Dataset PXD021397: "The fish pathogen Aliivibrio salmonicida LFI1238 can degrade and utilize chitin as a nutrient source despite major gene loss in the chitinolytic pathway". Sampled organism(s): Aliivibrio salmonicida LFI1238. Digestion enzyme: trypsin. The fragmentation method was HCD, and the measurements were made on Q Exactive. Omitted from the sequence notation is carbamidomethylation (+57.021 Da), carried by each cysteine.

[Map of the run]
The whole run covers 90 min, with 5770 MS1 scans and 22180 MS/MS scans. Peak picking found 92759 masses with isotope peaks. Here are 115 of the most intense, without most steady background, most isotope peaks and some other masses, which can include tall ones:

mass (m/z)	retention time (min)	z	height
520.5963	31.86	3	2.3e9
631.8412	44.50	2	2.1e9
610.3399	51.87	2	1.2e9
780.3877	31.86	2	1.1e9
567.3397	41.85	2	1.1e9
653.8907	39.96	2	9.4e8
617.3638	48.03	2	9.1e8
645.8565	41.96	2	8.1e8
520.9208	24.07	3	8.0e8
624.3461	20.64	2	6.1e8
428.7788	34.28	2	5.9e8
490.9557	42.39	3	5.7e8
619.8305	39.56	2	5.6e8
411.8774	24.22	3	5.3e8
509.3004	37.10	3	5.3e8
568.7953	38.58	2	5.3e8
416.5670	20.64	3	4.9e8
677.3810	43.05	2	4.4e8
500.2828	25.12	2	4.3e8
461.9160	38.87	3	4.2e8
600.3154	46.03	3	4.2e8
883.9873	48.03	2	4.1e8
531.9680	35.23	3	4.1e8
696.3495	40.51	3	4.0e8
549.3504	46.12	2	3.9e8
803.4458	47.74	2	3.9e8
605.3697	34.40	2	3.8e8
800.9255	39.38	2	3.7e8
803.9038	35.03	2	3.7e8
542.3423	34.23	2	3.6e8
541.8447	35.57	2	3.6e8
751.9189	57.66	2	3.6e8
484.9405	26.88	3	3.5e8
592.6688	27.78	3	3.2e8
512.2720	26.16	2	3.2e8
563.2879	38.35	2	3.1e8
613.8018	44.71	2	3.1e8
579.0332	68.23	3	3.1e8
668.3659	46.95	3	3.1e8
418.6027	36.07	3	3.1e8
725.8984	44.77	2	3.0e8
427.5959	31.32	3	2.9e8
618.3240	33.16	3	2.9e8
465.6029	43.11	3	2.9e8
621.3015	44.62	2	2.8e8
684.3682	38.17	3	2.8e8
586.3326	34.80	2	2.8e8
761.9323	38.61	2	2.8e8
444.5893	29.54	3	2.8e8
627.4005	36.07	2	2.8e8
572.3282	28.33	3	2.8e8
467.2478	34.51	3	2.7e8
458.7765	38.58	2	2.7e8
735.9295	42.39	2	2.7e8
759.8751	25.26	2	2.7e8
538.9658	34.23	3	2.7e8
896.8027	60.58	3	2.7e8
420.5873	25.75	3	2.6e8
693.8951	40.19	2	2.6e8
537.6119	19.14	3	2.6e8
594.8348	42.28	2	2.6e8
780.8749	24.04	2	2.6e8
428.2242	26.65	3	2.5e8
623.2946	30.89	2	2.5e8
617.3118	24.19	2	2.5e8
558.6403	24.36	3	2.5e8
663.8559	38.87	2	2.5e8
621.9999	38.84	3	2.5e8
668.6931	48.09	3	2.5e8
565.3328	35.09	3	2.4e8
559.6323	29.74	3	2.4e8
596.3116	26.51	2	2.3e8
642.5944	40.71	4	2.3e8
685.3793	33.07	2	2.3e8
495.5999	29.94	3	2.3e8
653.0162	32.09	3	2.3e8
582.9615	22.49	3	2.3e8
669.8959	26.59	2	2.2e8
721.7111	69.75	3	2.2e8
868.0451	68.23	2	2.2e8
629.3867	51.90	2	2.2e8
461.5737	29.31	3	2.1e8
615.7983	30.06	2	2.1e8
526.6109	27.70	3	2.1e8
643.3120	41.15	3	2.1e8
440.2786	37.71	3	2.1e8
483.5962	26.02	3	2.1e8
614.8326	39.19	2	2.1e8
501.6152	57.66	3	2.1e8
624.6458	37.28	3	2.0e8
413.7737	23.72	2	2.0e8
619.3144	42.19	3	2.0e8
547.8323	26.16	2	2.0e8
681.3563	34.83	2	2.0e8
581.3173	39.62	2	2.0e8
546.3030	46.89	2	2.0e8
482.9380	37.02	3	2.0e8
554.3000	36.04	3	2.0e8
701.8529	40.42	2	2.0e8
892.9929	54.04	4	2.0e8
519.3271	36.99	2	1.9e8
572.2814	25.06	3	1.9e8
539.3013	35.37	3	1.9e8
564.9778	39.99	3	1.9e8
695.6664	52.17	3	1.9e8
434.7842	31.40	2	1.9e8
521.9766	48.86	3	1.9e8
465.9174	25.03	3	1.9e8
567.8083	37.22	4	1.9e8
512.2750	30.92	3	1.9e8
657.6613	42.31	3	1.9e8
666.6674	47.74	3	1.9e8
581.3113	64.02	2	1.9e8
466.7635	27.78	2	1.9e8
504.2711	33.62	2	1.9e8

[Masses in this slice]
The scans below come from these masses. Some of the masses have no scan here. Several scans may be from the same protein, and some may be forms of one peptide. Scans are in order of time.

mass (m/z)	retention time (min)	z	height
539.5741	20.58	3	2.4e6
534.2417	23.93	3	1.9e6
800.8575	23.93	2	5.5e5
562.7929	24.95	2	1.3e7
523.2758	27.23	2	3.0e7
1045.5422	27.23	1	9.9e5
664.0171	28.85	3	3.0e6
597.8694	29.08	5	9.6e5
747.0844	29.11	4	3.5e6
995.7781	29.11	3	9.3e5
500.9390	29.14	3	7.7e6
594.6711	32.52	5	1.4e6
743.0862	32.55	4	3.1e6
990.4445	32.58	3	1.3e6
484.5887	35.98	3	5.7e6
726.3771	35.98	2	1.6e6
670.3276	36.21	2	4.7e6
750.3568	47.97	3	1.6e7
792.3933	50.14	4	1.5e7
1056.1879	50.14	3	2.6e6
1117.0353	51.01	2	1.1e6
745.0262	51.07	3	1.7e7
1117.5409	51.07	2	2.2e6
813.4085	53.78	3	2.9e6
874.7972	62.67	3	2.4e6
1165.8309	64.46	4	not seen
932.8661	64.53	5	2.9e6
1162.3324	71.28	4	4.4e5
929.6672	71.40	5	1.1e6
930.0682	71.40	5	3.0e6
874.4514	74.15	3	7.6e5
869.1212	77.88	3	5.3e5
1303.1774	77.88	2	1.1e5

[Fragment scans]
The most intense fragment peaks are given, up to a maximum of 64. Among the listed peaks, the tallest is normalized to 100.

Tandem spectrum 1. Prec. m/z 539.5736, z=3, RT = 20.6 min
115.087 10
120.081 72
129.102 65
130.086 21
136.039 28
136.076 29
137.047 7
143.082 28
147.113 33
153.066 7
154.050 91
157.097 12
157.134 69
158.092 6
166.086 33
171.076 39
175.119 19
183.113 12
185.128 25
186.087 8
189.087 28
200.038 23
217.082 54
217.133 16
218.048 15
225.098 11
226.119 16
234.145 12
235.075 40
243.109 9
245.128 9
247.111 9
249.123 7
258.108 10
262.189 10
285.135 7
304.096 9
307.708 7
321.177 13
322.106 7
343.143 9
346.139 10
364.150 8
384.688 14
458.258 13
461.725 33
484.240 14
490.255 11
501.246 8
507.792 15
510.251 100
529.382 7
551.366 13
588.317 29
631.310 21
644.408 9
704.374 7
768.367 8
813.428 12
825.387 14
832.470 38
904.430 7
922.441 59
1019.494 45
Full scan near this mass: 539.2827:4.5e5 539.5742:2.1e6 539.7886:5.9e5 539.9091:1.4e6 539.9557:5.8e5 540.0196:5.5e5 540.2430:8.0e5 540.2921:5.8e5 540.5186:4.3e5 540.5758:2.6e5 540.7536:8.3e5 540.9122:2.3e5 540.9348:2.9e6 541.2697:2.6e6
Fragment assignments: [(147.113, "y1"), (234.145, "y2"), (321.177, "y3"), (484.240, "y4"), (631.310, "y5"), (768.367, "y6"), (384.688, "y6++"), (825.387, "y7"), (922.441, "y8"), (461.725, "y8++"), (1019.494, "y9"), (510.251, "y9++"), (235.075, "b2"), (322.106, "b3"), (129.102, "y1-H2O"), (130.086, "y1-NH3"), (904.430, "y8-H2O"), (501.246, "y9-H2O++"), (171.076, "b2-CH4SO"), (258.108, "b3-CH4SO"), (304.096, "b3-H2O"), (346.139, "int SEF-H2O"), (364.150, "int SEF"), (120.081, "immonium F"), (136.076, "immonium Y")]
Best candidate: SM(+15.99)SEFPPGHFYSSK, near certain, 99%
From: asparagine synthase (glutamine-hydrolyzing) (asnB, B6EHL2)

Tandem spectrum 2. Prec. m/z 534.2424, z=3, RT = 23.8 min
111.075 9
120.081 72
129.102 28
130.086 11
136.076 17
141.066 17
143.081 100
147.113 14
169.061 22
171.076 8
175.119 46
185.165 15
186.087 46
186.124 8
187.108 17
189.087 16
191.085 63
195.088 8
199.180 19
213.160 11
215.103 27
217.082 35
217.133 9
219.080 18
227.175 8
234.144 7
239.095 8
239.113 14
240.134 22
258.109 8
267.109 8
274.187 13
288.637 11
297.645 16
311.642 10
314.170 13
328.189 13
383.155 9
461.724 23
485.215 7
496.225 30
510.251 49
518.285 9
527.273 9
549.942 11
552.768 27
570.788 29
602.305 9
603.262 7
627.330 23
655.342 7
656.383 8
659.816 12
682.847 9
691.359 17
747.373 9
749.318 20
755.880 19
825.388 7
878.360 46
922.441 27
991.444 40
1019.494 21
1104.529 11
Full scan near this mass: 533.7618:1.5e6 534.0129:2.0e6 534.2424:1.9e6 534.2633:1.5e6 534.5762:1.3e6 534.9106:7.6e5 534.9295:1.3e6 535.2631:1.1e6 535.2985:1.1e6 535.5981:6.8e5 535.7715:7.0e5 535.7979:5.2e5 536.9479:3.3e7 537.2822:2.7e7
Relative to scan 1, the neutral mass is about 15.99 Da lighter. Recurring here: scan 1's y1, y2, y7, y8, y8++, y9 and y9++. Moved by the same mass: that scan's b2 to 219.080.
Fragment assignments: [(147.113, "y1"), (234.144, "y2"), (825.388, "y7"), (922.441, "y8"), (461.724, "y8++"), (1019.494, "y9"), (510.251, "y9++"), (219.080, "b2"), (129.102, "y1-H2O"), (130.086, "y1-NH3"), (191.085, "a2"), (120.081, "immonium F"), (136.076, "immonium Y")]
Best candidate: SMSEFPPGHFYSSK, very likely, 90%
From: asparagine synthase (glutamine-hydrolyzing) (asnB, B6EHL2)

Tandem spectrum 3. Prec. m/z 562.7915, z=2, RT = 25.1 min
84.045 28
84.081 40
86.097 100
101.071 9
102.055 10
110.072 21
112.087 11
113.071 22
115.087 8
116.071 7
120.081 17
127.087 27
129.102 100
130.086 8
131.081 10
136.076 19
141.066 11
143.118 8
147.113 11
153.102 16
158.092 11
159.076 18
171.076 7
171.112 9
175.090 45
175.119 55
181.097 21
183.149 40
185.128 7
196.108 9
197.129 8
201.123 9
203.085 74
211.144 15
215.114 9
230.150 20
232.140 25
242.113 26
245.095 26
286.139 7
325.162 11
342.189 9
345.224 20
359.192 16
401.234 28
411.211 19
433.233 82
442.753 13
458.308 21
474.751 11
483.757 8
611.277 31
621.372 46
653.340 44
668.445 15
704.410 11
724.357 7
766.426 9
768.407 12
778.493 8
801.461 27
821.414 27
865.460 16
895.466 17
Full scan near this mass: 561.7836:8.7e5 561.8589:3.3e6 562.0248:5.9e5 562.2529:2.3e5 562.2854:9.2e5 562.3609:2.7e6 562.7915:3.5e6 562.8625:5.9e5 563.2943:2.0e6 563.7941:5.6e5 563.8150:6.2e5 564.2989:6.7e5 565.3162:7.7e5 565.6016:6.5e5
Fragment assignments: [(175.119, "y1"), (232.140, "y2"), (345.224, "y3"), (458.308, "y4"), (621.372, "y5"), (768.407, "y6"), (865.460, "y7"), (433.233, "y7++"), (483.757, "y8++"), (159.076, "b2"), (158.092, "y1-NH3"), (215.114, "y2-NH3"), (704.410, "y6-CH4SO"), (801.461, "y7-CH4SO"), (401.234, "y7-CH4SO++"), (474.751, "y8-H2O++"), (141.066, "b2-H2O"), (242.113, "b3-H2O"), (131.081, "a2"), (286.139, "int STP"), (86.097, "immonium L/I"), (112.087, "immonium R-NH3"), (136.076, "immonium Y")]
Best candidate: ASTPM(+15.99)YLLGR, near certain, 99%
From: asparagine synthase (glutamine-hydrolyzing) (asnB, B6EHL2)

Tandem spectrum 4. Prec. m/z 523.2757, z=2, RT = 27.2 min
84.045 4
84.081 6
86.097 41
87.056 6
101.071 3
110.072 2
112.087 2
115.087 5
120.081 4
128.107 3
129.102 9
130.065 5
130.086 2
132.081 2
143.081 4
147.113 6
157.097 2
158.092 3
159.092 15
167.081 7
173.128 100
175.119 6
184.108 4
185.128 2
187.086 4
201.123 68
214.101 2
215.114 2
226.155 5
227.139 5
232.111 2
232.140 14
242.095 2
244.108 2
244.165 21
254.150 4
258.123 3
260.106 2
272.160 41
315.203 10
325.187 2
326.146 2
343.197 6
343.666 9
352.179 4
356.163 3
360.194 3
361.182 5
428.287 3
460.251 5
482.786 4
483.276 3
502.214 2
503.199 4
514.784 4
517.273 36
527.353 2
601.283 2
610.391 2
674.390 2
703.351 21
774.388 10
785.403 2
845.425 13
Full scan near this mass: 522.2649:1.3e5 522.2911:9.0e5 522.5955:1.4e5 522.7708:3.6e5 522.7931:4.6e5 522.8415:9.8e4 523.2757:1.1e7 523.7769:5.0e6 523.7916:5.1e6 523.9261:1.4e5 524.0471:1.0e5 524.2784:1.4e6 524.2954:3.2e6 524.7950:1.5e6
Fragment assignments: [(175.119, "y1"), (232.140, "y2"), (361.182, "y3"), (460.251, "y4"), (517.273, "y5"), (703.351, "y6"), (352.179, "y6++"), (774.388, "y7"), (845.425, "y8"), (201.123, "b2"), (272.160, "b3"), (343.197, "b4"), (158.092, "y1-NH3"), (215.114, "y2-NH3"), (343.666, "y6-NH3++"), (254.150, "b3-H2O"), (325.187, "b4-H2O"), (173.128, "a2"), (244.165, "a3"), (115.087, "int AA-CO"), (129.102, "int GV-CO"), (143.081, "int AA"), (157.097, "int GV"), (185.128, "int LA"), (244.108, "int WG"), (258.123, "int AW"), (84.045, "immonium E-H2O"), (86.097, "immonium L/I"), (112.087, "immonium R-NH3"), (159.092, "immonium W")]
Best candidate: SLAAWGVEGR, near certain, 99%
From: asparagine synthase (glutamine-hydrolyzing) (asnB, B6EHL2)
Likely also present: QMIM(+15.99)VLAPK [z=2] - y1 147.113, b2 260.106, y3 315.203, y4 428.287, y5 527.353, y6 674.390

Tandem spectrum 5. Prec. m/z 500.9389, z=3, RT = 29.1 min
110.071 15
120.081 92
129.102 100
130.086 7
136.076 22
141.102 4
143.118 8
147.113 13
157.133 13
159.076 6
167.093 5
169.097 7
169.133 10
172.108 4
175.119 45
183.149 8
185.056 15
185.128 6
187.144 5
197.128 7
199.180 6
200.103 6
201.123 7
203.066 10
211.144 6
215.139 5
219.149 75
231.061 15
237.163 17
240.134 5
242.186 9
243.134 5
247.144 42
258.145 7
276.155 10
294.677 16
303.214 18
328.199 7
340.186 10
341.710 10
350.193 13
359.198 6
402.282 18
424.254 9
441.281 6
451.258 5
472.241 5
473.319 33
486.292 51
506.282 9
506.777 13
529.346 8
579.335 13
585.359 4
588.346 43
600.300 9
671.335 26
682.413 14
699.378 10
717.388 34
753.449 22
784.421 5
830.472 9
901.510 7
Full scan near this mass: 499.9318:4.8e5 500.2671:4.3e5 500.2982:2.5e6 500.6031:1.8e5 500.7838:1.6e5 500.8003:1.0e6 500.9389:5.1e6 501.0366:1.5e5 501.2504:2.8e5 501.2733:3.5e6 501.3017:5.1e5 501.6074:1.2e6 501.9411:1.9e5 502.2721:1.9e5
Fragment assignments: [(175.119, "y1"), (303.214, "y2"), (402.282, "y3"), (473.319, "y4"), (237.163, "y4++"), (588.346, "y5"), (294.677, "y5++"), (717.388, "y6"), (359.198, "y6++"), (830.472, "y7"), (901.510, "y8"), (451.258, "y8++"), (579.335, "y10++"), (424.254, "y11+++"), (231.061, "b2"), (472.241, "b4"), (600.300, "b5"), (671.335, "b6"), (784.421, "b7"), (699.378, "y6-H2O"), (350.193, "y6-H2O++"), (506.282, "y9-H2O++"), (506.777, "y9-NH3++"), (203.066, "a2"), (328.199, "int KQA"), (441.281, "int LKQA")]
Best candidate: DDLKQALEDAVKR, near certain, 99%
From: asparagine synthase (glutamine-hydrolyzing) (asnB, B6EHL2)

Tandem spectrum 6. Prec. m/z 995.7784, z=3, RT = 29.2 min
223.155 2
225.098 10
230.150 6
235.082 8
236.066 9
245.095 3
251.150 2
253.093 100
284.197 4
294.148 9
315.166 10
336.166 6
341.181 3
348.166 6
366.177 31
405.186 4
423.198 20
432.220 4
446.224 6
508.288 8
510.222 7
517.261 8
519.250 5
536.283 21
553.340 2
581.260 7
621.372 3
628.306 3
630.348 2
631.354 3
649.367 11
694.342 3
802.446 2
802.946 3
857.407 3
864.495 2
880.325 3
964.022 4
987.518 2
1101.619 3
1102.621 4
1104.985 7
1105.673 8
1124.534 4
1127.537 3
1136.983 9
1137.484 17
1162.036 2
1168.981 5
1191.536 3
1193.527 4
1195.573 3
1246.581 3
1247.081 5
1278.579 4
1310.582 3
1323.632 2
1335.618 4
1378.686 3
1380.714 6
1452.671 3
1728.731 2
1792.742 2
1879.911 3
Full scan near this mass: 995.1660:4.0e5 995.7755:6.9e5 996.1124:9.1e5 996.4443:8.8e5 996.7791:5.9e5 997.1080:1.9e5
Fragment assignments: [(294.148, "y2"), (510.222, "y4"), (581.260, "y5"), (694.342, "y6"), (857.407, "y7"), (1191.536, "y10"), (1792.742, "y15"), (1168.981, "y19++"), (1310.582, "y22++"), (253.093, "b2"), (366.177, "b3"), (423.198, "b4"), (536.283, "b5"), (649.367, "b6"), (230.150, "y2-CH4SO"), (446.224, "y4-CH4SO"), (517.261, "y5-CH4SO"), (630.348, "y6-CH4SO"), (1127.537, "y10-CH4SO"), (1136.983, "y19-CH4SO++"), (1278.579, "y22-CH4SO++"), (235.082, "b2-H2O"), (348.166, "b3-H2O"), (405.186, "b4-H2O"), (631.354, "b6-H2O"), (1137.484, "b19-H2O++"), (225.098, "a2"), (508.288, "a5"), (621.372, "a6"), (223.155, "int HI-CO"), (245.095, "int PM(+15.99)"), (251.150, "int HI"), (284.197, "int IGI")]
Best candidate: DHIGIIPM(+15.99)YHGYDEHGNYYIASEM(+15.99)K, near certain, 99%
From: asparagine synthase (glutamine-hydrolyzing) (asnB, B6EHL2)

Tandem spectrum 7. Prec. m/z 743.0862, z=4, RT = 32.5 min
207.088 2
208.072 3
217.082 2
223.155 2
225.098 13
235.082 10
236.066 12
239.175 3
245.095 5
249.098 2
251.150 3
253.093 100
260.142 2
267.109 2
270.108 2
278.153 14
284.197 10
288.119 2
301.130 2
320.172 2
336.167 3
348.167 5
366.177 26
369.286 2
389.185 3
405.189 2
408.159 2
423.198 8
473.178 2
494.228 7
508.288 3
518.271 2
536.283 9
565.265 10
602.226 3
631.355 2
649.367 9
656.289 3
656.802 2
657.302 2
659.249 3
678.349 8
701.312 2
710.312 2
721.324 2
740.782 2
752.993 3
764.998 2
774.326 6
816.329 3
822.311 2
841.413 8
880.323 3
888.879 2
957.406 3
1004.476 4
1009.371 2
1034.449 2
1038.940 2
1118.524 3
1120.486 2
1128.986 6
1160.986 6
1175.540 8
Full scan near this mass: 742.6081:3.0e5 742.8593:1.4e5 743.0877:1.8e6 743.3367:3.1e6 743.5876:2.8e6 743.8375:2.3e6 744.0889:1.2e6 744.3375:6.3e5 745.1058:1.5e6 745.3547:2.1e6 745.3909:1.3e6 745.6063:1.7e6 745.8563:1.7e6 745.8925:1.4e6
Compared with scan 6, the neutral mass is about 16.00 Da lighter. Recurring here: that scan's b2, b3, b4, b5 and b6. Moved by the same mass: scan 6's y2 to 278.153, y4 to 494.228, y5 to 565.265, y6 to 678.349, y7 to 841.413.
Fragment assignments: [(278.153, "y2"), (494.228, "y4"), (565.265, "y5"), (678.349, "y6"), (841.413, "y7"), (1004.476, "y8"), (1118.524, "y9"), (1175.540, "y10"), (656.802, "y11++"), (721.324, "y12++"), (888.879, "y15++"), (957.406, "y16++"), (1038.940, "y17++"), (1160.986, "y19++"), (774.326, "y19+++"), (253.093, "b2"), (366.177, "b3"), (423.198, "b4"), (536.283, "b5"), (649.367, "b6"), (710.312, "b18+++"), (260.142, "y2-H2O"), (389.185, "y3-H2O"), (1128.986, "y19-CH4SO++"), (235.082, "b2-H2O"), (348.167, "b3-H2O"), (405.189, "b4-H2O"), (518.271, "b5-H2O"), (631.355, "b6-H2O"), (225.098, "a2"), (508.288, "a5"), (217.082, "int SE"), (223.155, "int HI-CO"), (245.095, "int PM(+15.99)"), (249.098, "int EH-H2O"), (251.150, "int HI"), (267.109, "int EH"), (270.108, "int ASE-H2O"), (284.197, "int IGI"), (288.119, "int ASE"), (301.130, "int YH"), (408.159, "int PM(+15.99)Y"), (473.178, "int HGYD"), (657.302, "y11++ isotope")]
Best candidate: DHIGIIPM(+15.99)YHGYDEHGNYYIASEMK, near certain, 99%
From: asparagine synthase (glutamine-hydrolyzing) (asnB, B6EHL2)

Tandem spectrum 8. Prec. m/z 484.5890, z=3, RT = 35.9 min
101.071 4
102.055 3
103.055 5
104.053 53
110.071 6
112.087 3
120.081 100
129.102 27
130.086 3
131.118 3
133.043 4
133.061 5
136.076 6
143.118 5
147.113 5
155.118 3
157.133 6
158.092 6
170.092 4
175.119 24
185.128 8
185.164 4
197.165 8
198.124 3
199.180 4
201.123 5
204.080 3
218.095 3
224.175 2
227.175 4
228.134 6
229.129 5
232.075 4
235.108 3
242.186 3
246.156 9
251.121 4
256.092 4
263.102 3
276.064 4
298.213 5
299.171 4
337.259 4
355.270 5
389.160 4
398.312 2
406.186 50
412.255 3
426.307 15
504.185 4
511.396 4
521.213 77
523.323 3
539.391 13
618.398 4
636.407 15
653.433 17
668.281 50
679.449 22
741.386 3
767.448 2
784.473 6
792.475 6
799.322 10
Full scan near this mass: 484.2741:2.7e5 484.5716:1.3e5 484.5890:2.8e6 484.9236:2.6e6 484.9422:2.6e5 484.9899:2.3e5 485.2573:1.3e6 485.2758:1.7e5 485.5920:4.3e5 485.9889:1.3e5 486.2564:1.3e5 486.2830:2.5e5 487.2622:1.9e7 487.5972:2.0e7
Fragment assignments: [(175.119, "y1"), (246.156, "y2"), (406.186, "y3"), (521.213, "y4"), (668.281, "y5"), (799.322, "y6"), (242.186, "b2"), (355.270, "b3"), (426.307, "b4"), (539.391, "b5"), (653.433, "b6"), (784.473, "b7"), (158.092, "y1-NH3"), (229.129, "y2-NH3"), (389.160, "y3-NH3"), (504.185, "y4-NH3"), (224.175, "b2-H2O"), (337.259, "b3-H2O"), (636.407, "b6-NH3"), (767.448, "b7-NH3"), (398.312, "a4"), (511.396, "a5"), (157.133, "int LA-CO"), (185.128, "int LA"), (199.180, "int LL-CO"), (204.080, "int CA-CO"), (227.175, "int LL"), (228.134, "int LN"), (232.075, "int CA"), (235.108, "int FD-CO"), (263.102, "int FD"), (276.064, "int DC"), (298.213, "int LLA"), (299.171, "int ALN"), (412.255, "int LALN"), (104.053, "immonium M"), (112.087, "immonium R-NH3"), (120.081, "immonium F"), (133.043, "immonium C(cam)")]
Best candidate: KLLALNMFDCAR, near certain, 99%
From: asparagine synthase (glutamine-hydrolyzing) (asnB, B6EHL2)

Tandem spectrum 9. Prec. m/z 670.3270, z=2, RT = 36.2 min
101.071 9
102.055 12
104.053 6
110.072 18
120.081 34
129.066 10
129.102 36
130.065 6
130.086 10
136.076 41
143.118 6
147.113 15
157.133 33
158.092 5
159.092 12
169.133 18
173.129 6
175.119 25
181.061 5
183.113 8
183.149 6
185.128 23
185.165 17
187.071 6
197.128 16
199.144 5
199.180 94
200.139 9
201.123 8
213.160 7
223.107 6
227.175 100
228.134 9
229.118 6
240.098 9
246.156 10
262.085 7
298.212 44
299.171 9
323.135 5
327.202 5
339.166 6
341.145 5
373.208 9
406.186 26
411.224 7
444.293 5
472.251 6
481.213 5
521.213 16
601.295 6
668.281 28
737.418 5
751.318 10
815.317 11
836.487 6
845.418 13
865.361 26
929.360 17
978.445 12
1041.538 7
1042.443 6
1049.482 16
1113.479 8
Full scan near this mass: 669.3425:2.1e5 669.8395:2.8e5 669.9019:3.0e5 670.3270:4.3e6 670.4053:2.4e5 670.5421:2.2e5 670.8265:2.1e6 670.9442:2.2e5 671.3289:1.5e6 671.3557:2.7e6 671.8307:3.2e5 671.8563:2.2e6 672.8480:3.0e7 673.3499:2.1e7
Against scan 8, the neutral mass is about 112.11 Da lighter. Recurring here: that scan's y1, y2, y3, y4 and y5.
Fragment assignments: [(175.119, "y1"), (246.156, "y2"), (406.186, "y3"), (521.213, "y4"), (668.281, "y5"), (815.317, "y6"), (929.360, "y7"), (1042.443, "y8"), (1113.479, "y9"), (227.175, "b2"), (298.212, "b3"), (158.092, "y1-NH3"), (751.318, "y6-CH4SO"), (865.361, "y7-CH4SO"), (978.445, "y8-CH4SO"), (1049.482, "y9-CH4SO"), (199.180, "a2"), (157.133, "int LA-CO"), (185.128, "int LA"), (200.139, "int LN-CO"), (228.134, "int LN"), (262.085, "int NM(+15.99)"), (299.171, "int ALN"), (104.053, "immonium M"), (120.081, "immonium F")]
Best candidate: LLALNM(+15.99)FDCAR, near certain, 99%
From: asparagine synthase (glutamine-hydrolyzing) (asnB, B6EHL2)

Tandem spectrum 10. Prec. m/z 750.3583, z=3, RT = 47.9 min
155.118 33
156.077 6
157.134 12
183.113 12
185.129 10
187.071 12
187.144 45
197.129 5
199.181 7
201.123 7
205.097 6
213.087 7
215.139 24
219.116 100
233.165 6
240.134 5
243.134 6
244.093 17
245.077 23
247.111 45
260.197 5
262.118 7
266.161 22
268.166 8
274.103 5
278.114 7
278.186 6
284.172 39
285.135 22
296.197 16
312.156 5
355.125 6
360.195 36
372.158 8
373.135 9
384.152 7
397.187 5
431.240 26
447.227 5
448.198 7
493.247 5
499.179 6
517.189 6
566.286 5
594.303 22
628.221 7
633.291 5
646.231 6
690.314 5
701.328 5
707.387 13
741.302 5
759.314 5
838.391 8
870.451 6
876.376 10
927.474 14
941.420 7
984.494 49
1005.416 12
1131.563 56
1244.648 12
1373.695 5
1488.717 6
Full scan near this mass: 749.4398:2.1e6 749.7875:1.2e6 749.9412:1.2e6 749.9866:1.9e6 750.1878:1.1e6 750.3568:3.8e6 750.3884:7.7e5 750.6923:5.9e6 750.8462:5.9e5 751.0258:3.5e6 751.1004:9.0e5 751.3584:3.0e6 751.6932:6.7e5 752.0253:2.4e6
Fragment assignments: [(284.172, "y2"), (431.240, "y3"), (594.303, "y4"), (707.387, "y5"), (870.451, "y6"), (927.474, "y7"), (984.494, "y8"), (1131.563, "y9"), (566.286, "y9++"), (1244.648, "y10"), (1373.695, "y11"), (1488.717, "y12"), (247.111, "b2"), (360.195, "b3"), (447.227, "b4"), (633.291, "b6"), (690.314, "b7"), (876.376, "b9"), (1005.416, "b10"), (266.161, "y2-H2O"), (183.113, "b2-CH4SO"), (296.197, "b3-CH4SO"), (941.420, "b10-CH4SO"), (219.116, "a2"), (187.071, "int GE"), (201.123, "int LS"), (205.097, "int FG"), (215.139, "int EI-CO"), (243.134, "int EI"), (244.093, "int GEG"), (245.077, "int DE"), (262.118, "int FGG"), (274.103, "int SGE"), (278.114, "int GGY"), (285.135, "int FH"), (373.135, "int EGAD"), (448.198, "int YFH")]
Best candidate: M(+15.99)VLSGEGADEIFGGYLYFHK, near certain, 99%
From: asparagine synthase (glutamine-hydrolyzing) (asnB, B6EHL2)

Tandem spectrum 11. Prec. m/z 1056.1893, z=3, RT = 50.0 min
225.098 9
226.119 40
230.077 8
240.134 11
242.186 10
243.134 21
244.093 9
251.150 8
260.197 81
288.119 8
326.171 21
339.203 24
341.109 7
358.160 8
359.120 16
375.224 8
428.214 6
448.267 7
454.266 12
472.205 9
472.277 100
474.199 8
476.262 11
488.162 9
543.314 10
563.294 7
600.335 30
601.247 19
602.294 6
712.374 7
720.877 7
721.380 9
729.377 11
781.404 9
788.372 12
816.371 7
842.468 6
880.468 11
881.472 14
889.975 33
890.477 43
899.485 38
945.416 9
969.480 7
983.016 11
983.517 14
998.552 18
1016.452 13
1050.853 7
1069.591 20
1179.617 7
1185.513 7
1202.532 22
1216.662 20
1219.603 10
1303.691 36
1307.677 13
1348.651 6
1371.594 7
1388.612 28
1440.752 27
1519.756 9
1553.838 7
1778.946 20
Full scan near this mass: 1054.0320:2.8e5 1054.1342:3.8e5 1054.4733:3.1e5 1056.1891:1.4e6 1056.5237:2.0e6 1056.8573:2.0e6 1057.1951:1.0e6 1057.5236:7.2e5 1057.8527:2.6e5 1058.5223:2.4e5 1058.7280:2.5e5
Fragment assignments: [(260.197, "y2"), (375.224, "y3"), (472.277, "y4"), (543.314, "y5"), (600.335, "y6"), (729.377, "y7"), (842.468, "y8"), (899.485, "y9"), (998.552, "y10"), (1069.591, "y11"), (1216.662, "y12"), (1303.691, "y13"), (1440.752, "y14"), (720.877, "y14++"), (1553.838, "y15"), (1778.946, "y17"), (889.975, "y17++"), (983.016, "y18++"), (243.134, "b2"), (358.160, "b3"), (472.205, "b4"), (601.247, "b5"), (816.371, "b7"), (945.416, "b8"), (1016.452, "b9"), (1202.532, "b10"), (1388.612, "b11"), (1219.603, "b21++"), (242.186, "y2-H2O"), (454.266, "y4-H2O"), (881.472, "y9-H2O"), (1185.513, "b10-NH3"), (1371.594, "b11-NH3"), (225.098, "int HS"), (226.119, "int PQ"), (230.077, "int DN"), (244.093, "int NE"), (251.150, "int LH"), (288.119, "int SEA"), (326.171, "int PDL"), (339.203, "int PQL"), (341.109, "int EDN-H2O"), (359.120, "int EDN"), (474.199, "int SEAW"), (476.262, "int PQLH"), (488.162, "int EDNE"), (563.294, "int PQLHS"), (721.380, "y14++ isotope"), (890.477, "y17++ isotope"), (983.517, "y18++ isotope")]
Best candidate: IEDNEKSEAWWPQLHSFAVGLEGAPDLK, near certain, 99%
From: asparagine synthase (glutamine-hydrolyzing) (asnB, B6EHL2)

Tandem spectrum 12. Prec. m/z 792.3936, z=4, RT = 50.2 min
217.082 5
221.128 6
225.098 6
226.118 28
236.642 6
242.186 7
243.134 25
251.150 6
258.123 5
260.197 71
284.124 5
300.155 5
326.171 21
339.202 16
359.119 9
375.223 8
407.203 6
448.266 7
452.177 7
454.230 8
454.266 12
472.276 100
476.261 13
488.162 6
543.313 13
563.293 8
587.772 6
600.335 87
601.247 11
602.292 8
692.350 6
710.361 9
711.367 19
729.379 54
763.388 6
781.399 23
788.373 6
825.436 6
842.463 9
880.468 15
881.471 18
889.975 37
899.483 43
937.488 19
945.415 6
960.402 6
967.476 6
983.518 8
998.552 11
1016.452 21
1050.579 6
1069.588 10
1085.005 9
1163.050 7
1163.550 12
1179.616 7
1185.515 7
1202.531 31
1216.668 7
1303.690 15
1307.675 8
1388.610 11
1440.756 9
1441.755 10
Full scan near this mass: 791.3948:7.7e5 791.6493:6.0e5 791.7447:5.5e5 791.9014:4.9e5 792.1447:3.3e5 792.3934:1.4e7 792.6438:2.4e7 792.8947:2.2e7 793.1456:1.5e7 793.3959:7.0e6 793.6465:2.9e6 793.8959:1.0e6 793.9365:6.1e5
Same neutral mass as scan 11, at another charge and at about the same time. Recurring here: scan 11's y7, y8, y9, y10, y11, y13, y14 and y17++.
Fragment assignments: [(260.197, "y2"), (375.223, "y3"), (472.276, "y4"), (236.642, "y4++"), (543.313, "y5"), (600.335, "y6"), (729.379, "y7"), (842.463, "y8"), (899.483, "y9"), (998.552, "y10"), (1069.588, "y11"), (1303.690, "y13"), (1440.756, "y14"), (889.975, "y17++"), (243.134, "b2"), (601.247, "b5"), (945.415, "b8"), (1016.452, "b9"), (1202.531, "b10"), (1388.610, "b11"), (1085.005, "b18++"), (1163.050, "b20++"), (242.186, "y2-H2O"), (454.266, "y4-H2O"), (711.367, "y7-H2O"), (825.436, "y8-NH3"), (881.471, "y9-H2O"), (1185.515, "b10-NH3"), (217.082, "int SE"), (225.098, "int HS"), (226.118, "int PQ"), (251.150, "int LH"), (258.123, "int AW"), (284.124, "int APD"), (300.155, "int GLE"), (326.171, "int PDL"), (339.202, "int PQL"), (359.119, "int EDN"), (476.261, "int PQLH"), (488.162, "int EDNE"), (563.293, "int PQLHS"), (710.361, "int PQLHSF"), (1163.550, "b20++ isotope"), (1441.755, "y14 isotope")]
Best candidate: IEDNEKSEAWWPQLHSFAVGLEGAPDLK, near certain, 99%
From: asparagine synthase (glutamine-hydrolyzing) (asnB, B6EHL2)

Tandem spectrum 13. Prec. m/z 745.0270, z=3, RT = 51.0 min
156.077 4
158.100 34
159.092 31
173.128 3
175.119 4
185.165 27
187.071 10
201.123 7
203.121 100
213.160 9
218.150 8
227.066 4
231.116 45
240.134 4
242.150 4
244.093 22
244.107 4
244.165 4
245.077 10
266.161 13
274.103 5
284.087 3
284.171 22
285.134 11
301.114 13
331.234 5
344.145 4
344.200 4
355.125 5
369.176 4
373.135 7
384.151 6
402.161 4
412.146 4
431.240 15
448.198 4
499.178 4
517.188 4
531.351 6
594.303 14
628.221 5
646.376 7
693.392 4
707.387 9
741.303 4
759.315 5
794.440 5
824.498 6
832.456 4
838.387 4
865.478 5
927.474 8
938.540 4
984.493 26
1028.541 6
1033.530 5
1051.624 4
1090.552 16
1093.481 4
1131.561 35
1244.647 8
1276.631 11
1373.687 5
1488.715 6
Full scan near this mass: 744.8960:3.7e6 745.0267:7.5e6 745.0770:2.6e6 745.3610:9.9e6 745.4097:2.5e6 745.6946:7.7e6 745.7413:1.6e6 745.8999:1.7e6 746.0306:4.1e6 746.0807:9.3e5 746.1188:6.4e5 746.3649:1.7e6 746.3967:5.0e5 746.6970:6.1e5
Compared with scan 10, this peptide measures about 15.99 Da lighter. Shared peaks include scan 10's y4, y5, y7, y8, y9, y10, y11 and y12. Moved by the same mass: that scan's b2 to 231.116, b3 to 344.200.
Fragment assignments: [(284.171, "y2"), (594.303, "y4"), (707.387, "y5"), (927.474, "y7"), (984.493, "y8"), (1131.561, "y9"), (1244.647, "y10"), (1373.687, "y11"), (1488.715, "y12"), (231.116, "b2"), (344.200, "b3"), (266.161, "y2-H2O"), (203.121, "a2"), (173.128, "int LS-CO"), (185.165, "int VL-CO"), (187.071, "int GE"), (201.123, "int LS"), (213.160, "int VL"), (227.066, "int DE-H2O"), (245.077, "int DE"), (274.103, "int SGE"), (285.134, "int FH"), (373.135, "int EGAD"), (448.198, "int YFH")]
Best candidate: MVLSGEGADEIFGGYLYFHK, near certain, 99%
From: asparagine synthase (glutamine-hydrolyzing) (asnB, B6EHL2)
Likely also present: DQGIALDDLLQLNPQIKNPK [z=3] - b2 244.093, y2 244.165, b3 301.114, y7 824.498, y8 938.540, y9 1051.624

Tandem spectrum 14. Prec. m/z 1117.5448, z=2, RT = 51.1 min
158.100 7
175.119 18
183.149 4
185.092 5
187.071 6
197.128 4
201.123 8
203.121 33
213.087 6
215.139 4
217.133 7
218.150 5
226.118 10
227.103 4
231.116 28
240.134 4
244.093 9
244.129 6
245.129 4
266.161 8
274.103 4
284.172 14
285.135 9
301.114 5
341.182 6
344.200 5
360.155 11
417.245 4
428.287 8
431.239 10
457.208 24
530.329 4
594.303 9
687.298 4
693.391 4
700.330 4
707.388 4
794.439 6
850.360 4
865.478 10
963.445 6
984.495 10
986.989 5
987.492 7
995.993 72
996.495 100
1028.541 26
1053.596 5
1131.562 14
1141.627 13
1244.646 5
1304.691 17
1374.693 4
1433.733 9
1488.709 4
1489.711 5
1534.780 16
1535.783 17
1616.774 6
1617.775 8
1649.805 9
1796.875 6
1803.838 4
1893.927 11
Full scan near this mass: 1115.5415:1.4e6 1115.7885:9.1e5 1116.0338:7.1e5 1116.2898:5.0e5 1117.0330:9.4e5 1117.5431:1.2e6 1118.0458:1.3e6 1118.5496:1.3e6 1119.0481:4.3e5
Fragment assignments: [(284.172, "y2"), (594.303, "y4"), (707.388, "y5"), (984.495, "y8"), (1131.562, "y9"), (1244.646, "y10"), (1488.709, "y12"), (1616.774, "y14"), (231.116, "b2"), (344.200, "b3"), (266.161, "y2-H2O"), (203.121, "a2"), (244.093, "int GEG"), (274.103, "int SGE"), (1489.711, "y12 isotope"), (1617.775, "y14 isotope")]
Best candidate: MVLSGEGADEIFGGYLYFHK as its M+1 isotope, very likely, 90%
From: asparagine synthase (glutamine-hydrolyzing) (asnB, B6EHL2)
Likely also present: KDPPFDTEYIYATYILER [z=2] - y1 175.119, b2 244.129, b3 341.182, y3 417.245, y4 530.329, y5 693.391, b6 700.330, y6 794.439, y7 865.478, y8 1028.541, y9 1141.627, y10 1304.691, y11 1433.733, y12 1534.780, y13 1649.805, y14 1796.875, y15 1893.927

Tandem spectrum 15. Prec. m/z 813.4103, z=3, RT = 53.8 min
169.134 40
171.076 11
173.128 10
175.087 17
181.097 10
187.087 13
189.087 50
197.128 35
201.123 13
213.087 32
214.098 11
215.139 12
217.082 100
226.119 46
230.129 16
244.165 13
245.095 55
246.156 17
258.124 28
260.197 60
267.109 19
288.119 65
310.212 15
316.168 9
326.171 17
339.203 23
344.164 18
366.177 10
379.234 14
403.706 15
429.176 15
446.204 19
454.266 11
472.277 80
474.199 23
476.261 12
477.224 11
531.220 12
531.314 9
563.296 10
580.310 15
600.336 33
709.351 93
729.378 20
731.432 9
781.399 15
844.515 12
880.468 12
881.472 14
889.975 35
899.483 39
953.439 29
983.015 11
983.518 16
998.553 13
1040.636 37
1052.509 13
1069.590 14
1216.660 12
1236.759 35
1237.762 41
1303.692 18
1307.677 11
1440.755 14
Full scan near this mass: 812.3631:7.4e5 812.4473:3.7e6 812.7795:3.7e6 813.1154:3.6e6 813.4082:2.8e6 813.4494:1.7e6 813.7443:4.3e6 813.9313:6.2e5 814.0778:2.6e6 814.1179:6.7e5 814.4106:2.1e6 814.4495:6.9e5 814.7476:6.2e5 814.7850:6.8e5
Compared with scan 12, this peptide measures about 728.34 Da lighter. Recurring here: scan 12's y6, y7, y9, y10, y11, y13, y14 and y17++. Shifted by that mass: scan 12's b8 to 217.082 (b2 here), b9 to 288.119 (b3 here), b10 to 474.199 (b4 here).
Fragment assignments: [(260.197, "y2"), (472.277, "y4"), (600.336, "y6"), (729.378, "y7"), (899.483, "y9"), (998.553, "y10"), (1069.590, "y11"), (1216.660, "y12"), (1303.692, "y13"), (1440.755, "y14"), (889.975, "y17++"), (983.015, "y18++"), (217.082, "b2"), (288.119, "b3"), (474.199, "b4"), (454.266, "y4-H2O"), (881.472, "y9-H2O"), (189.087, "a2"), (446.204, "a4"), (226.119, "int GAP"), (326.171, "int PDL"), (339.203, "int PQL"), (476.261, "int PQLH"), (563.296, "int PQLHS"), (983.518, "y18++ isotope")]
Best candidate: SEAWWPQLHSFAVGLEGAPDLK, near certain, 99%
From: asparagine synthase (glutamine-hydrolyzing) (asnB, B6EHL2)
Likely also present: HEVTLEPM(+15.99)VFPVPVISISVTPK [z=3] - y2 244.165, b2 267.109, b3 366.177, y5 531.314, b5 580.310, b6 709.351, y7 731.432, y8 844.515, b8 953.439, y10 1040.636, b9 1052.509, y12 1236.759

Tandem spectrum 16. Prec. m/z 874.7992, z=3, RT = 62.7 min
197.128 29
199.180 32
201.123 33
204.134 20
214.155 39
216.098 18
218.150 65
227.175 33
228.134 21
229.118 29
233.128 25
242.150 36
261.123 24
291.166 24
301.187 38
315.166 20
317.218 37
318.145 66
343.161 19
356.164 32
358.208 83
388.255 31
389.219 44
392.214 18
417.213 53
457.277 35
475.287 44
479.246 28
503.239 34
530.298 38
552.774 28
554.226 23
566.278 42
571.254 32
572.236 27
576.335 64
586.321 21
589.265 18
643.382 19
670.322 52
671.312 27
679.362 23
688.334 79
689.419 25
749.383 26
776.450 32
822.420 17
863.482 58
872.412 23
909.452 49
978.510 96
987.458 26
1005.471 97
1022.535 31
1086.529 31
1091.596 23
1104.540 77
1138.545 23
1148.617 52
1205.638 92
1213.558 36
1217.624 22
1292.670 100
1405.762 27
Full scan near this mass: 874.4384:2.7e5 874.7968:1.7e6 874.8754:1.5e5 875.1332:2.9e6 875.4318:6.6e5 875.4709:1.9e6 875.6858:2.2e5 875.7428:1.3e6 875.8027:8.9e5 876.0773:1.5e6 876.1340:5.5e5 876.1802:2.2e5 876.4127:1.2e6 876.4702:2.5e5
Fragment assignments: [(218.150, "y2"), (317.218, "y3"), (388.255, "y4"), (475.287, "y5"), (576.335, "y6"), (689.419, "y7"), (776.450, "y8"), (863.482, "y9"), (978.510, "y10"), (1091.596, "y11"), (1148.617, "y12"), (1205.638, "y13"), (1292.670, "y14"), (1405.762, "y15"), (242.150, "b2"), (589.265, "b5"), (688.334, "b6"), (1005.471, "b9"), (1104.540, "b10"), (1217.624, "b11"), (201.123, "y2-NH3"), (457.277, "y5-H2O"), (356.164, "b3-NH3"), (571.254, "b5-H2O"), (572.236, "b5-NH3"), (670.322, "b6-H2O"), (671.312, "b6-NH3"), (987.458, "b9-H2O"), (1086.529, "b10-H2O"), (214.155, "a2"), (197.128, "int VP"), (199.180, "int LL-CO"), (227.175, "int LL"), (228.134, "int GGL"), (229.118, "int LD"), (233.128, "int PY-CO"), (261.123, "int PY"), (315.166, "int LSGG"), (318.145, "int PYG"), (343.161, "int GGLD"), (417.213, "int VPYG"), (530.298, "int PYGVL"), (643.382, "int PYGVLL")]
Best candidate: QLMTDVPYGVLLSGGLDSSITSAVAK, near certain, 99%
From: asparagine synthase (glutamine-hydrolyzing) (asnB, B6EHL2)

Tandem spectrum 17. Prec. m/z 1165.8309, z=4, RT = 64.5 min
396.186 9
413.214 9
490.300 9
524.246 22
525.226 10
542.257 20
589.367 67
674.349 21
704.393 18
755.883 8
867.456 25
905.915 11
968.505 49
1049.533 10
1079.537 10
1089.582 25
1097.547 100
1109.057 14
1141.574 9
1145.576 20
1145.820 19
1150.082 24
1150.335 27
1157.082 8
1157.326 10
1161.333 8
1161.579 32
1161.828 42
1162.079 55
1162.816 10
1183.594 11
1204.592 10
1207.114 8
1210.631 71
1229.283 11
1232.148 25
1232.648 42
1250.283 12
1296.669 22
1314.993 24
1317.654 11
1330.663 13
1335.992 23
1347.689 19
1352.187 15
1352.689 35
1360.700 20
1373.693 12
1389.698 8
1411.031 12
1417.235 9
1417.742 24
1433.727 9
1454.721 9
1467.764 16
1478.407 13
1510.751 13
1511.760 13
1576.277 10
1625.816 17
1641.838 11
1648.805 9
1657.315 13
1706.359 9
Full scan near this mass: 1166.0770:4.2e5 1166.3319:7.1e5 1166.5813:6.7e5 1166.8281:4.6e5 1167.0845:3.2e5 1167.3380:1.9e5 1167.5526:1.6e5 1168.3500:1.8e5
Fragment assignments: [(490.300, "y4"), (589.367, "y5"), (704.393, "y6"), (867.456, "y7"), (968.505, "y8"), (1097.547, "y9"), (1210.631, "y10"), (1347.689, "y11"), (674.349, "y11++"), (1510.751, "y12"), (755.883, "y12++"), (1089.582, "y18++"), (1232.148, "y21++"), (1296.669, "y22++"), (1360.700, "y23++"), (1417.235, "y24++"), (1467.764, "y25++"), (1204.592, "y30+++"), (1250.283, "y31+++"), (1335.992, "y34+++"), (1373.693, "y35+++"), (542.257, "b5"), (1049.533, "b10"), (1657.315, "b29++"), (1079.537, "y9-H2O"), (1330.663, "y11-NH3"), (1352.187, "y23-NH3++"), (396.186, "b4-H2O"), (524.246, "b5-H2O"), (525.226, "b5-NH3"), (905.915, "b16-NH3++"), (1648.805, "b29-NH3++"), (1161.333, "p-H2O++++"), (1161.579, "p-NH3++++"), (413.214, "int VANQ"), (1161.828, "p-NH3++++ isotope"), (1162.079, "p-NH3++++ 2nd isotope"), (1232.648, "y21++ isotope"), (1352.689, "y23-NH3++ isotope"), (1417.742, "y24++ isotope"), (1511.760, "y12 isotope")]
Best candidate: EVANQIGTVHHEM(+15.99)TYTIQEGLDAIRDVIYHIETYDVTTIR, very likely, 90%
From: asparagine synthase (glutamine-hydrolyzing) (asnB, B6EHL2)

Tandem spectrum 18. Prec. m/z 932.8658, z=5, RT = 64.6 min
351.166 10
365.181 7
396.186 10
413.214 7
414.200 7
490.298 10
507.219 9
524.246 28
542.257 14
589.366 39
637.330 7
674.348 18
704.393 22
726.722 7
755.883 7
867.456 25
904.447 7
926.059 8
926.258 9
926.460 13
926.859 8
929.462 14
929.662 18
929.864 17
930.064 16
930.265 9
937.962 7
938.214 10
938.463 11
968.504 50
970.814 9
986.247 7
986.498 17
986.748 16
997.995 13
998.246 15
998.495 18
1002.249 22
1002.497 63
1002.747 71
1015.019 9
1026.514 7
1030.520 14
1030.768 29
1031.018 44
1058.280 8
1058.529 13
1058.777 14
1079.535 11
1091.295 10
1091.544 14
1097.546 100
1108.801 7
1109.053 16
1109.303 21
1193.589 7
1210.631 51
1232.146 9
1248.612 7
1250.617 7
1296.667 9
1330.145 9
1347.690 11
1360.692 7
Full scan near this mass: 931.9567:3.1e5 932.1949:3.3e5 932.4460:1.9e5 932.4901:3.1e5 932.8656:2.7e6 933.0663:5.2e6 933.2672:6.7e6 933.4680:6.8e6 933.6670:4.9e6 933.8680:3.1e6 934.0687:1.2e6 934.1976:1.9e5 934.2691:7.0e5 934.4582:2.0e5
The same neutral mass as scan 17, at another charge and at about the same time. Shared peaks include that scan's y9, y10, y11, y11++, y12++, y21++, y22++ and y23++.
Fragment assignments: [(490.298, "y4"), (589.366, "y5"), (704.393, "y6"), (867.456, "y7"), (968.504, "y8"), (1097.546, "y9"), (1210.631, "y10"), (1347.690, "y11"), (674.348, "y11++"), (755.883, "y12++"), (726.722, "y18+++"), (1232.146, "y21++"), (1296.667, "y22++"), (1360.692, "y23++"), (414.200, "b4"), (542.257, "b5"), (1079.535, "y9-H2O"), (396.186, "b4-H2O"), (524.246, "b5-H2O"), (637.330, "b6-H2O"), (929.462, "p-NH3^5"), (413.214, "int VANQ"), (929.662, "p-NH3^5 isotope"), (929.864, "p-NH3^5 2nd isotope"), (930.064, "p-NH3^5 3rd isotope")]
Best candidate: EVANQIGTVHHEM(+15.99)TYTIQEGLDAIRDVIYHIETYDVTTIR, very likely, 90%
From: asparagine synthase (glutamine-hydrolyzing) (asnB, B6EHL2)

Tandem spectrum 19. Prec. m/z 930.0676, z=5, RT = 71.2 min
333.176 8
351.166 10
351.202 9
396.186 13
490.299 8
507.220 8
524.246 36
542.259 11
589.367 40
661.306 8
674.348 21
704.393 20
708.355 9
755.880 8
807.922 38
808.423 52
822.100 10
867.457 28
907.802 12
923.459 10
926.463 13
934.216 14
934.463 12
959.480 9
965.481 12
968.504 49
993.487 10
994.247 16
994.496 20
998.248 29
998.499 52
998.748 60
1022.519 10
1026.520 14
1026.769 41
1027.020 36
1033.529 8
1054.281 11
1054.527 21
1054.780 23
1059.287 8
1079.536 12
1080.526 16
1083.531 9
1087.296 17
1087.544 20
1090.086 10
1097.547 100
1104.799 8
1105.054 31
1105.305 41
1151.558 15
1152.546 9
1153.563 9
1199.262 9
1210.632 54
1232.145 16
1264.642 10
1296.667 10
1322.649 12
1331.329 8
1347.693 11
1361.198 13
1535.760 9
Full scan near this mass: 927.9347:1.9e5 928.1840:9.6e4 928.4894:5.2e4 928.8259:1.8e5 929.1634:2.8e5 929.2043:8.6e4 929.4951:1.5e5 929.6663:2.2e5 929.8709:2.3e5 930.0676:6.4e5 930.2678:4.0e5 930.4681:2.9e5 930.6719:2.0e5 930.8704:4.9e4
Fragment assignments: [(490.299, "y4"), (589.367, "y5"), (704.393, "y6"), (867.457, "y7"), (968.504, "y8"), (1097.547, "y9"), (1210.632, "y10"), (1347.693, "y11"), (674.348, "y11++"), (755.880, "y12++"), (1232.145, "y21++"), (1296.667, "y22++"), (1199.262, "y30+++"), (542.259, "b5"), (1079.536, "y9-H2O"), (1080.526, "y9-NH3"), (396.186, "b4-H2O"), (524.246, "b5-H2O")]
Best candidate: EVANQIGTVHHEMTYTIQEGLDAIRDVIYHIETYDVTTIR as its M+2 isotope, likely, 75% / EVANQIGTVHHEMTYTIQ(+0.98)EGLDAIRDVIYHIETYDVTTIR as its M+1 isotope, long shot, 15%
The extra dalton could be deamidation or an isotope peak.
From: asparagine synthase (glutamine-hydrolyzing) (asnB, B6EHL2)

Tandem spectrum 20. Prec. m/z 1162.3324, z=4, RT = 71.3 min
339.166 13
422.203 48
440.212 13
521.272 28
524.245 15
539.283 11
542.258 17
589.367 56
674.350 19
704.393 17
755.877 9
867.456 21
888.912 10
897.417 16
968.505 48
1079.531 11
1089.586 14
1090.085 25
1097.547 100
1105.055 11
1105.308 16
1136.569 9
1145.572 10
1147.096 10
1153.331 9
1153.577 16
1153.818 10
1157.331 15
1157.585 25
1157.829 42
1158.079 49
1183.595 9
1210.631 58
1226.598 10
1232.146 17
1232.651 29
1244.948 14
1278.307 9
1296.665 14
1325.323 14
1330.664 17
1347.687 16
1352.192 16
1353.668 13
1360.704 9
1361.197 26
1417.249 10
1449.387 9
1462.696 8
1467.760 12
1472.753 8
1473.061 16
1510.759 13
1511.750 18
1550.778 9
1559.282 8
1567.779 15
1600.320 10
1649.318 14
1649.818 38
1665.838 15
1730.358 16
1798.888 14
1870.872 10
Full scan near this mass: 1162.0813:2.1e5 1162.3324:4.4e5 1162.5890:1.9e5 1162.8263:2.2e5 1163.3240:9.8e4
Fragment assignments: [(589.367, "y5"), (704.393, "y6"), (867.456, "y7"), (968.505, "y8"), (1097.547, "y9"), (1210.631, "y10"), (1347.687, "y11"), (674.350, "y11++"), (1510.759, "y12"), (755.877, "y12++"), (1089.586, "y18++"), (1147.096, "y19++"), (1232.146, "y21++"), (1296.665, "y22++"), (1360.704, "y23++"), (1417.249, "y24++"), (1467.760, "y25++"), (1153.577, "y29+++"), (1244.948, "y31+++"), (1330.664, "y34+++"), (542.258, "b5"), (1567.779, "b28++"), (1649.318, "b29++"), (1145.572, "b30+++"), (1079.531, "y9-H2O"), (1352.192, "y23-NH3++"), (524.245, "b5-H2O"), (897.417, "b16-H2O++"), (1559.282, "b28-NH3++"), (1157.331, "p-H2O++++"), (1157.585, "p-NH3++++"), (1090.085, "y18++ isotope"), (1157.829, "p-NH3++++ isotope"), (1158.079, "p-NH3++++ 2nd isotope"), (1232.651, "y21++ isotope"), (1361.197, "y23++ isotope"), (1511.750, "y12 isotope"), (1649.818, "b29++ isotope")]
Best candidate: EVANQIGTVHHEMTYTIQEGLDAIRDVIYHIETYDVTTIR as its M+2 isotope, very likely, 95%
From: asparagine synthase (glutamine-hydrolyzing) (asnB, B6EHL2)

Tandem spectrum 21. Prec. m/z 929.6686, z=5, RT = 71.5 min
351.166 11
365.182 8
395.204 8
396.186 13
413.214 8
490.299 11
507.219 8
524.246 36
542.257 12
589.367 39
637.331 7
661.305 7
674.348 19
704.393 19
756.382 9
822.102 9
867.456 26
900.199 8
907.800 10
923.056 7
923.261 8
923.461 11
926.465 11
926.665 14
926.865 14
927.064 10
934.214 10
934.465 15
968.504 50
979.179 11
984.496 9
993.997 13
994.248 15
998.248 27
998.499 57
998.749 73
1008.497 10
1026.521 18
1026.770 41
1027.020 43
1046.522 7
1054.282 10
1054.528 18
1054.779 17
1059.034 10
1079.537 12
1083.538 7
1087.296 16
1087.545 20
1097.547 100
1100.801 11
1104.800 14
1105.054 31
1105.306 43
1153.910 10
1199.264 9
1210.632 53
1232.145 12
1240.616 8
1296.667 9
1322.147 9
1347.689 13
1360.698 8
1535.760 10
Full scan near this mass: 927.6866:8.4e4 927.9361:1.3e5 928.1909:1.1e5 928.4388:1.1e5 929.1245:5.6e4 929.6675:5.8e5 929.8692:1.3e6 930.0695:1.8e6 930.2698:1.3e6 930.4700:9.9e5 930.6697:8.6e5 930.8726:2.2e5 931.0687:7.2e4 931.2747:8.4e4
Compared with scan 18, this peptide measures about 15.99 Da lighter. Recurring here: scan 18's y8, y9, y10, y11, y11++, y21++, y22++ and y23++.
Fragment assignments: [(490.299, "y4"), (589.367, "y5"), (704.393, "y6"), (867.456, "y7"), (968.504, "y8"), (1097.547, "y9"), (1210.632, "y10"), (1347.689, "y11"), (674.348, "y11++"), (1232.145, "y21++"), (1296.667, "y22++"), (1360.698, "y23++"), (1199.264, "y30+++"), (542.257, "b5"), (1079.537, "y9-H2O"), (396.186, "b4-H2O"), (524.246, "b5-H2O"), (637.331, "b6-H2O"), (395.204, "int GTVH"), (413.214, "int VANQ")]
Best candidate: EVANQIGTVHHEMTYTIQEGLDAIRDVIYHIETYDVTTIR, very likely, 90%
From: asparagine synthase (glutamine-hydrolyzing) (asnB, B6EHL2)

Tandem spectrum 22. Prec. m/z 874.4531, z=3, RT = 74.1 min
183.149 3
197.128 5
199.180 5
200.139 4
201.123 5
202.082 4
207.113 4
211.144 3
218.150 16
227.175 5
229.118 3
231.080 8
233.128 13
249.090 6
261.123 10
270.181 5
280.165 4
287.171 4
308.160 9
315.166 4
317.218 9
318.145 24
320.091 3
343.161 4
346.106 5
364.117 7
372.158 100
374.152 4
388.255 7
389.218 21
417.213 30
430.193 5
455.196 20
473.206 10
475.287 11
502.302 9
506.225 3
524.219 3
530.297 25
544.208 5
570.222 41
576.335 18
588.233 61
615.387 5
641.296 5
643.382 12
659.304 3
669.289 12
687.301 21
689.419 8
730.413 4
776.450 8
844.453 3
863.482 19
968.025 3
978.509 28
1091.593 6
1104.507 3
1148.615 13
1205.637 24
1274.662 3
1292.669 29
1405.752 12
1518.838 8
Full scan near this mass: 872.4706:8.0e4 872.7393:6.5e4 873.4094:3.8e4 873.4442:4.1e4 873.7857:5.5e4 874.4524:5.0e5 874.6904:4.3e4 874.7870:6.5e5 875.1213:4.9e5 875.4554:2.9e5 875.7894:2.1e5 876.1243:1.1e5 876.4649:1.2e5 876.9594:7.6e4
Against scan 16, the neutral mass is about 1.04 Da lighter. The peaks in common include that scan's y8, y9, y10, y11, y12, y13, y14 and y15. Shifted by that mass: that scan's b5 to 588.233, b6 to 687.301.
Fragment assignments: [(218.150, "y2"), (317.218, "y3"), (388.255, "y4"), (475.287, "y5"), (576.335, "y6"), (689.419, "y7"), (776.450, "y8"), (863.482, "y9"), (978.509, "y10"), (1091.593, "y11"), (1148.615, "y12"), (1205.637, "y13"), (1292.669, "y14"), (1405.752, "y15"), (1518.838, "y16"), (968.025, "y20++"), (372.158, "b3"), (473.206, "b4"), (588.233, "b5"), (687.301, "b6"), (200.139, "y2-H2O"), (201.123, "y2-NH3"), (1274.662, "y14-H2O"), (207.113, "b2-H2O"), (308.160, "b3-CH4SO"), (455.196, "b4-H2O"), (570.222, "b5-H2O"), (669.289, "b6-H2O"), (197.128, "a2"), (659.304, "a6"), (199.180, "int LL-CO"), (202.082, "int SGG"), (227.175, "int LL"), (229.118, "int LD"), (231.080, "int M(+15.99)T-H2O"), (233.128, "int PY-CO"), (249.090, "int M(+15.99)T"), (261.123, "int PY"), (270.181, "int GVL"), (315.166, "int LSGG"), (318.145, "int PYG"), (343.161, "int GGLD"), (346.106, "int M(+15.99)TD-H2O"), (364.117, "int M(+15.99)TD"), (417.213, "int VPYG"), (530.297, "int PYGVL"), (643.382, "int PYGVLL")]
Best candidate: (-17.03)-QLM(+15.99)TDVPYGVLLSGGLDSSITSAVAK, near certain, 99%
From: asparagine synthase (glutamine-hydrolyzing) (asnB, B6EHL2)

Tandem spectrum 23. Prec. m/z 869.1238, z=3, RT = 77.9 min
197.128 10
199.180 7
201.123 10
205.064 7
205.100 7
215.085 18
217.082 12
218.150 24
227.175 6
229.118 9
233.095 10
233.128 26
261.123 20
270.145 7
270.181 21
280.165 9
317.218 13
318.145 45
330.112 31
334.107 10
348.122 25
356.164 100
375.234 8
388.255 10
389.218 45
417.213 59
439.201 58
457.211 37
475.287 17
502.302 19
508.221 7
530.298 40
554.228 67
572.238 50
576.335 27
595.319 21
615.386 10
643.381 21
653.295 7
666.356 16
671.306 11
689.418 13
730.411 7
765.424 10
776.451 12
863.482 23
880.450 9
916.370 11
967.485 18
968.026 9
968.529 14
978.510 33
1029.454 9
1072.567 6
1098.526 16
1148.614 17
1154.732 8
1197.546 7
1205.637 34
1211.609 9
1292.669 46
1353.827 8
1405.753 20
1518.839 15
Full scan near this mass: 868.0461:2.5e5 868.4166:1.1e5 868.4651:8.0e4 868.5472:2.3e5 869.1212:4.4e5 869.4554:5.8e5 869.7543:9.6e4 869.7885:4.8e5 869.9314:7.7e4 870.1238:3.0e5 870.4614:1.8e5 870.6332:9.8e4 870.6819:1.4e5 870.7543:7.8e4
Compared with scan 22, this peptide measures about 15.99 Da lighter. The peaks in common include scan 22's y9, y10, y12, y13, y14, y15, y16 and y20++. Moved by the same mass: that scan's b3 to 356.164, b4 to 457.211, b5 to 572.238, b6 to 671.306.
Fragment assignments: [(218.150, "y2"), (317.218, "y3"), (388.255, "y4"), (475.287, "y5"), (576.335, "y6"), (689.418, "y7"), (776.451, "y8"), (863.482, "y9"), (978.510, "y10"), (1148.614, "y12"), (1205.637, "y13"), (1292.669, "y14"), (1405.753, "y15"), (1518.839, "y16"), (968.026, "y20++"), (356.164, "b3"), (457.211, "b4"), (572.238, "b5"), (671.306, "b6"), (201.123, "y2-NH3"), (439.201, "b4-H2O"), (554.228, "b5-H2O"), (653.295, "b6-H2O"), (197.128, "a2"), (199.180, "int LL-CO"), (205.100, "int MT-CO"), (215.085, "int MT-H2O"), (217.082, "int TD"), (227.175, "int LL"), (229.118, "int LD"), (233.095, "int MT"), (233.128, "int PY-CO"), (261.123, "int PY"), (270.181, "int GVL"), (318.145, "int PYG"), (330.112, "int MTD-H2O"), (348.122, "int MTD"), (417.213, "int VPYG"), (530.298, "int PYGVL"), (643.381, "int PYGVLL"), (968.529, "y20++ isotope")]
Best candidate: (-17.03)-QLMTDVPYGVLLSGGLDSSITSAVAK, near certain, 99%
From: asparagine synthase (glutamine-hydrolyzing) (asnB, B6EHL2)

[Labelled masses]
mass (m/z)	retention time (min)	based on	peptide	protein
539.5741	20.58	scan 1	SM(+15.99)SEFPPGHFYSSK	asnB
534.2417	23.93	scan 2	SMSEFPPGHFYSSK	asnB
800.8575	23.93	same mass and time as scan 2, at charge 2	SMSEFPPGHFYSSK	asnB
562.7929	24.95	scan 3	ASTPM(+15.99)YLLGR	asnB
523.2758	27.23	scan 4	SLAAWGVEGR	asnB
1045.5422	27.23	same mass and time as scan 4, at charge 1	SLAAWGVEGR	asnB
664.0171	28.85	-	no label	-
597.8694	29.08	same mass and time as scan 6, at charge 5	DHIGIIPM(+15.99)YHGYDEHGNYYIASEM(+15.99)K	asnB
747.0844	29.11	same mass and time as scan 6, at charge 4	DHIGIIPM(+15.99)YHGYDEHGNYYIASEM(+15.99)K	asnB
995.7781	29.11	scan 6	DHIGIIPM(+15.99)YHGYDEHGNYYIASEM(+15.99)K	asnB
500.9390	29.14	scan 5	DDLKQALEDAVKR	asnB
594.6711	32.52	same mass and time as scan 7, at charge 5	DHIGIIPM(+15.99)YHGYDEHGNYYIASEMK	asnB
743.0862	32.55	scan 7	DHIGIIPM(+15.99)YHGYDEHGNYYIASEMK	asnB
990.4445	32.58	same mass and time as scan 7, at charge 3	DHIGIIPM(+15.99)YHGYDEHGNYYIASEMK	asnB
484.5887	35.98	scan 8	KLLALNMFDCAR	asnB
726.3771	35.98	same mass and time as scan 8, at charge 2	KLLALNMFDCAR	asnB
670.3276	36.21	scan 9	LLALNM(+15.99)FDCAR	asnB
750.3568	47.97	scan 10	M(+15.99)VLSGEGADEIFGGYLYFHK	asnB
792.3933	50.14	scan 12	IEDNEKSEAWWPQLHSFAVGLEGAPDLK	asnB
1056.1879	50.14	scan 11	IEDNEKSEAWWPQLHSFAVGLEGAPDLK	asnB
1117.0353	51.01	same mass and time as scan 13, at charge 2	MVLSGEGADEIFGGYLYFHK	asnB
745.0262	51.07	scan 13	MVLSGEGADEIFGGYLYFHK	asnB
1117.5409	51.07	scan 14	MVLSGEGADEIFGGYLYFHK as its M+1 isotope	asnB
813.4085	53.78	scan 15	SEAWWPQLHSFAVGLEGAPDLK	asnB
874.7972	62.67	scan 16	QLMTDVPYGVLLSGGLDSSITSAVAK	asnB
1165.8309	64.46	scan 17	EVANQIGTVHHEM(+15.99)TYTIQEGLDAIRDVIYHIETYDVTTIR	asnB
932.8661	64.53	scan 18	EVANQIGTVHHEM(+15.99)TYTIQEGLDAIRDVIYHIETYDVTTIR	asnB
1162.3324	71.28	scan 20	EVANQIGTVHHEMTYTIQEGLDAIRDVIYHIETYDVTTIR as its M+2 isotope	asnB
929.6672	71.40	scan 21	EVANQIGTVHHEMTYTIQEGLDAIRDVIYHIETYDVTTIR	asnB
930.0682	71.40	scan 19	EVANQIGTVHHEMTYTIQEGLDAIRDVIYHIETYDVTTIR as its M+2 isotope (uncertain)	asnB
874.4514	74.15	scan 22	(-17.03)-QLM(+15.99)TDVPYGVLLSGGLDSSITSAVAK	asnB
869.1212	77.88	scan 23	(-17.03)-QLMTDVPYGVLLSGGLDSSITSAVAK	asnB
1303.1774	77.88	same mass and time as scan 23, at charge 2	(-17.03)-QLMTDVPYGVLLSGGLDSSITSAVAK	asnB

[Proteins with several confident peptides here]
- Scans 1, 2, 3, 4, 5, 6, 7, 8, 9, 10, 11, 12, 13, 14, 15, 16, 17, 18, 19, 20, 21, 22 and 23: 12 peptides of asparagine synthase (glutamine-hydrolyzing) (asnB, B6EHL2). These scans cover residues 139-163, 171-184, 210-248, 255-282, 286-335, 344-363, 377-388 and 392-401 of its 555 residues.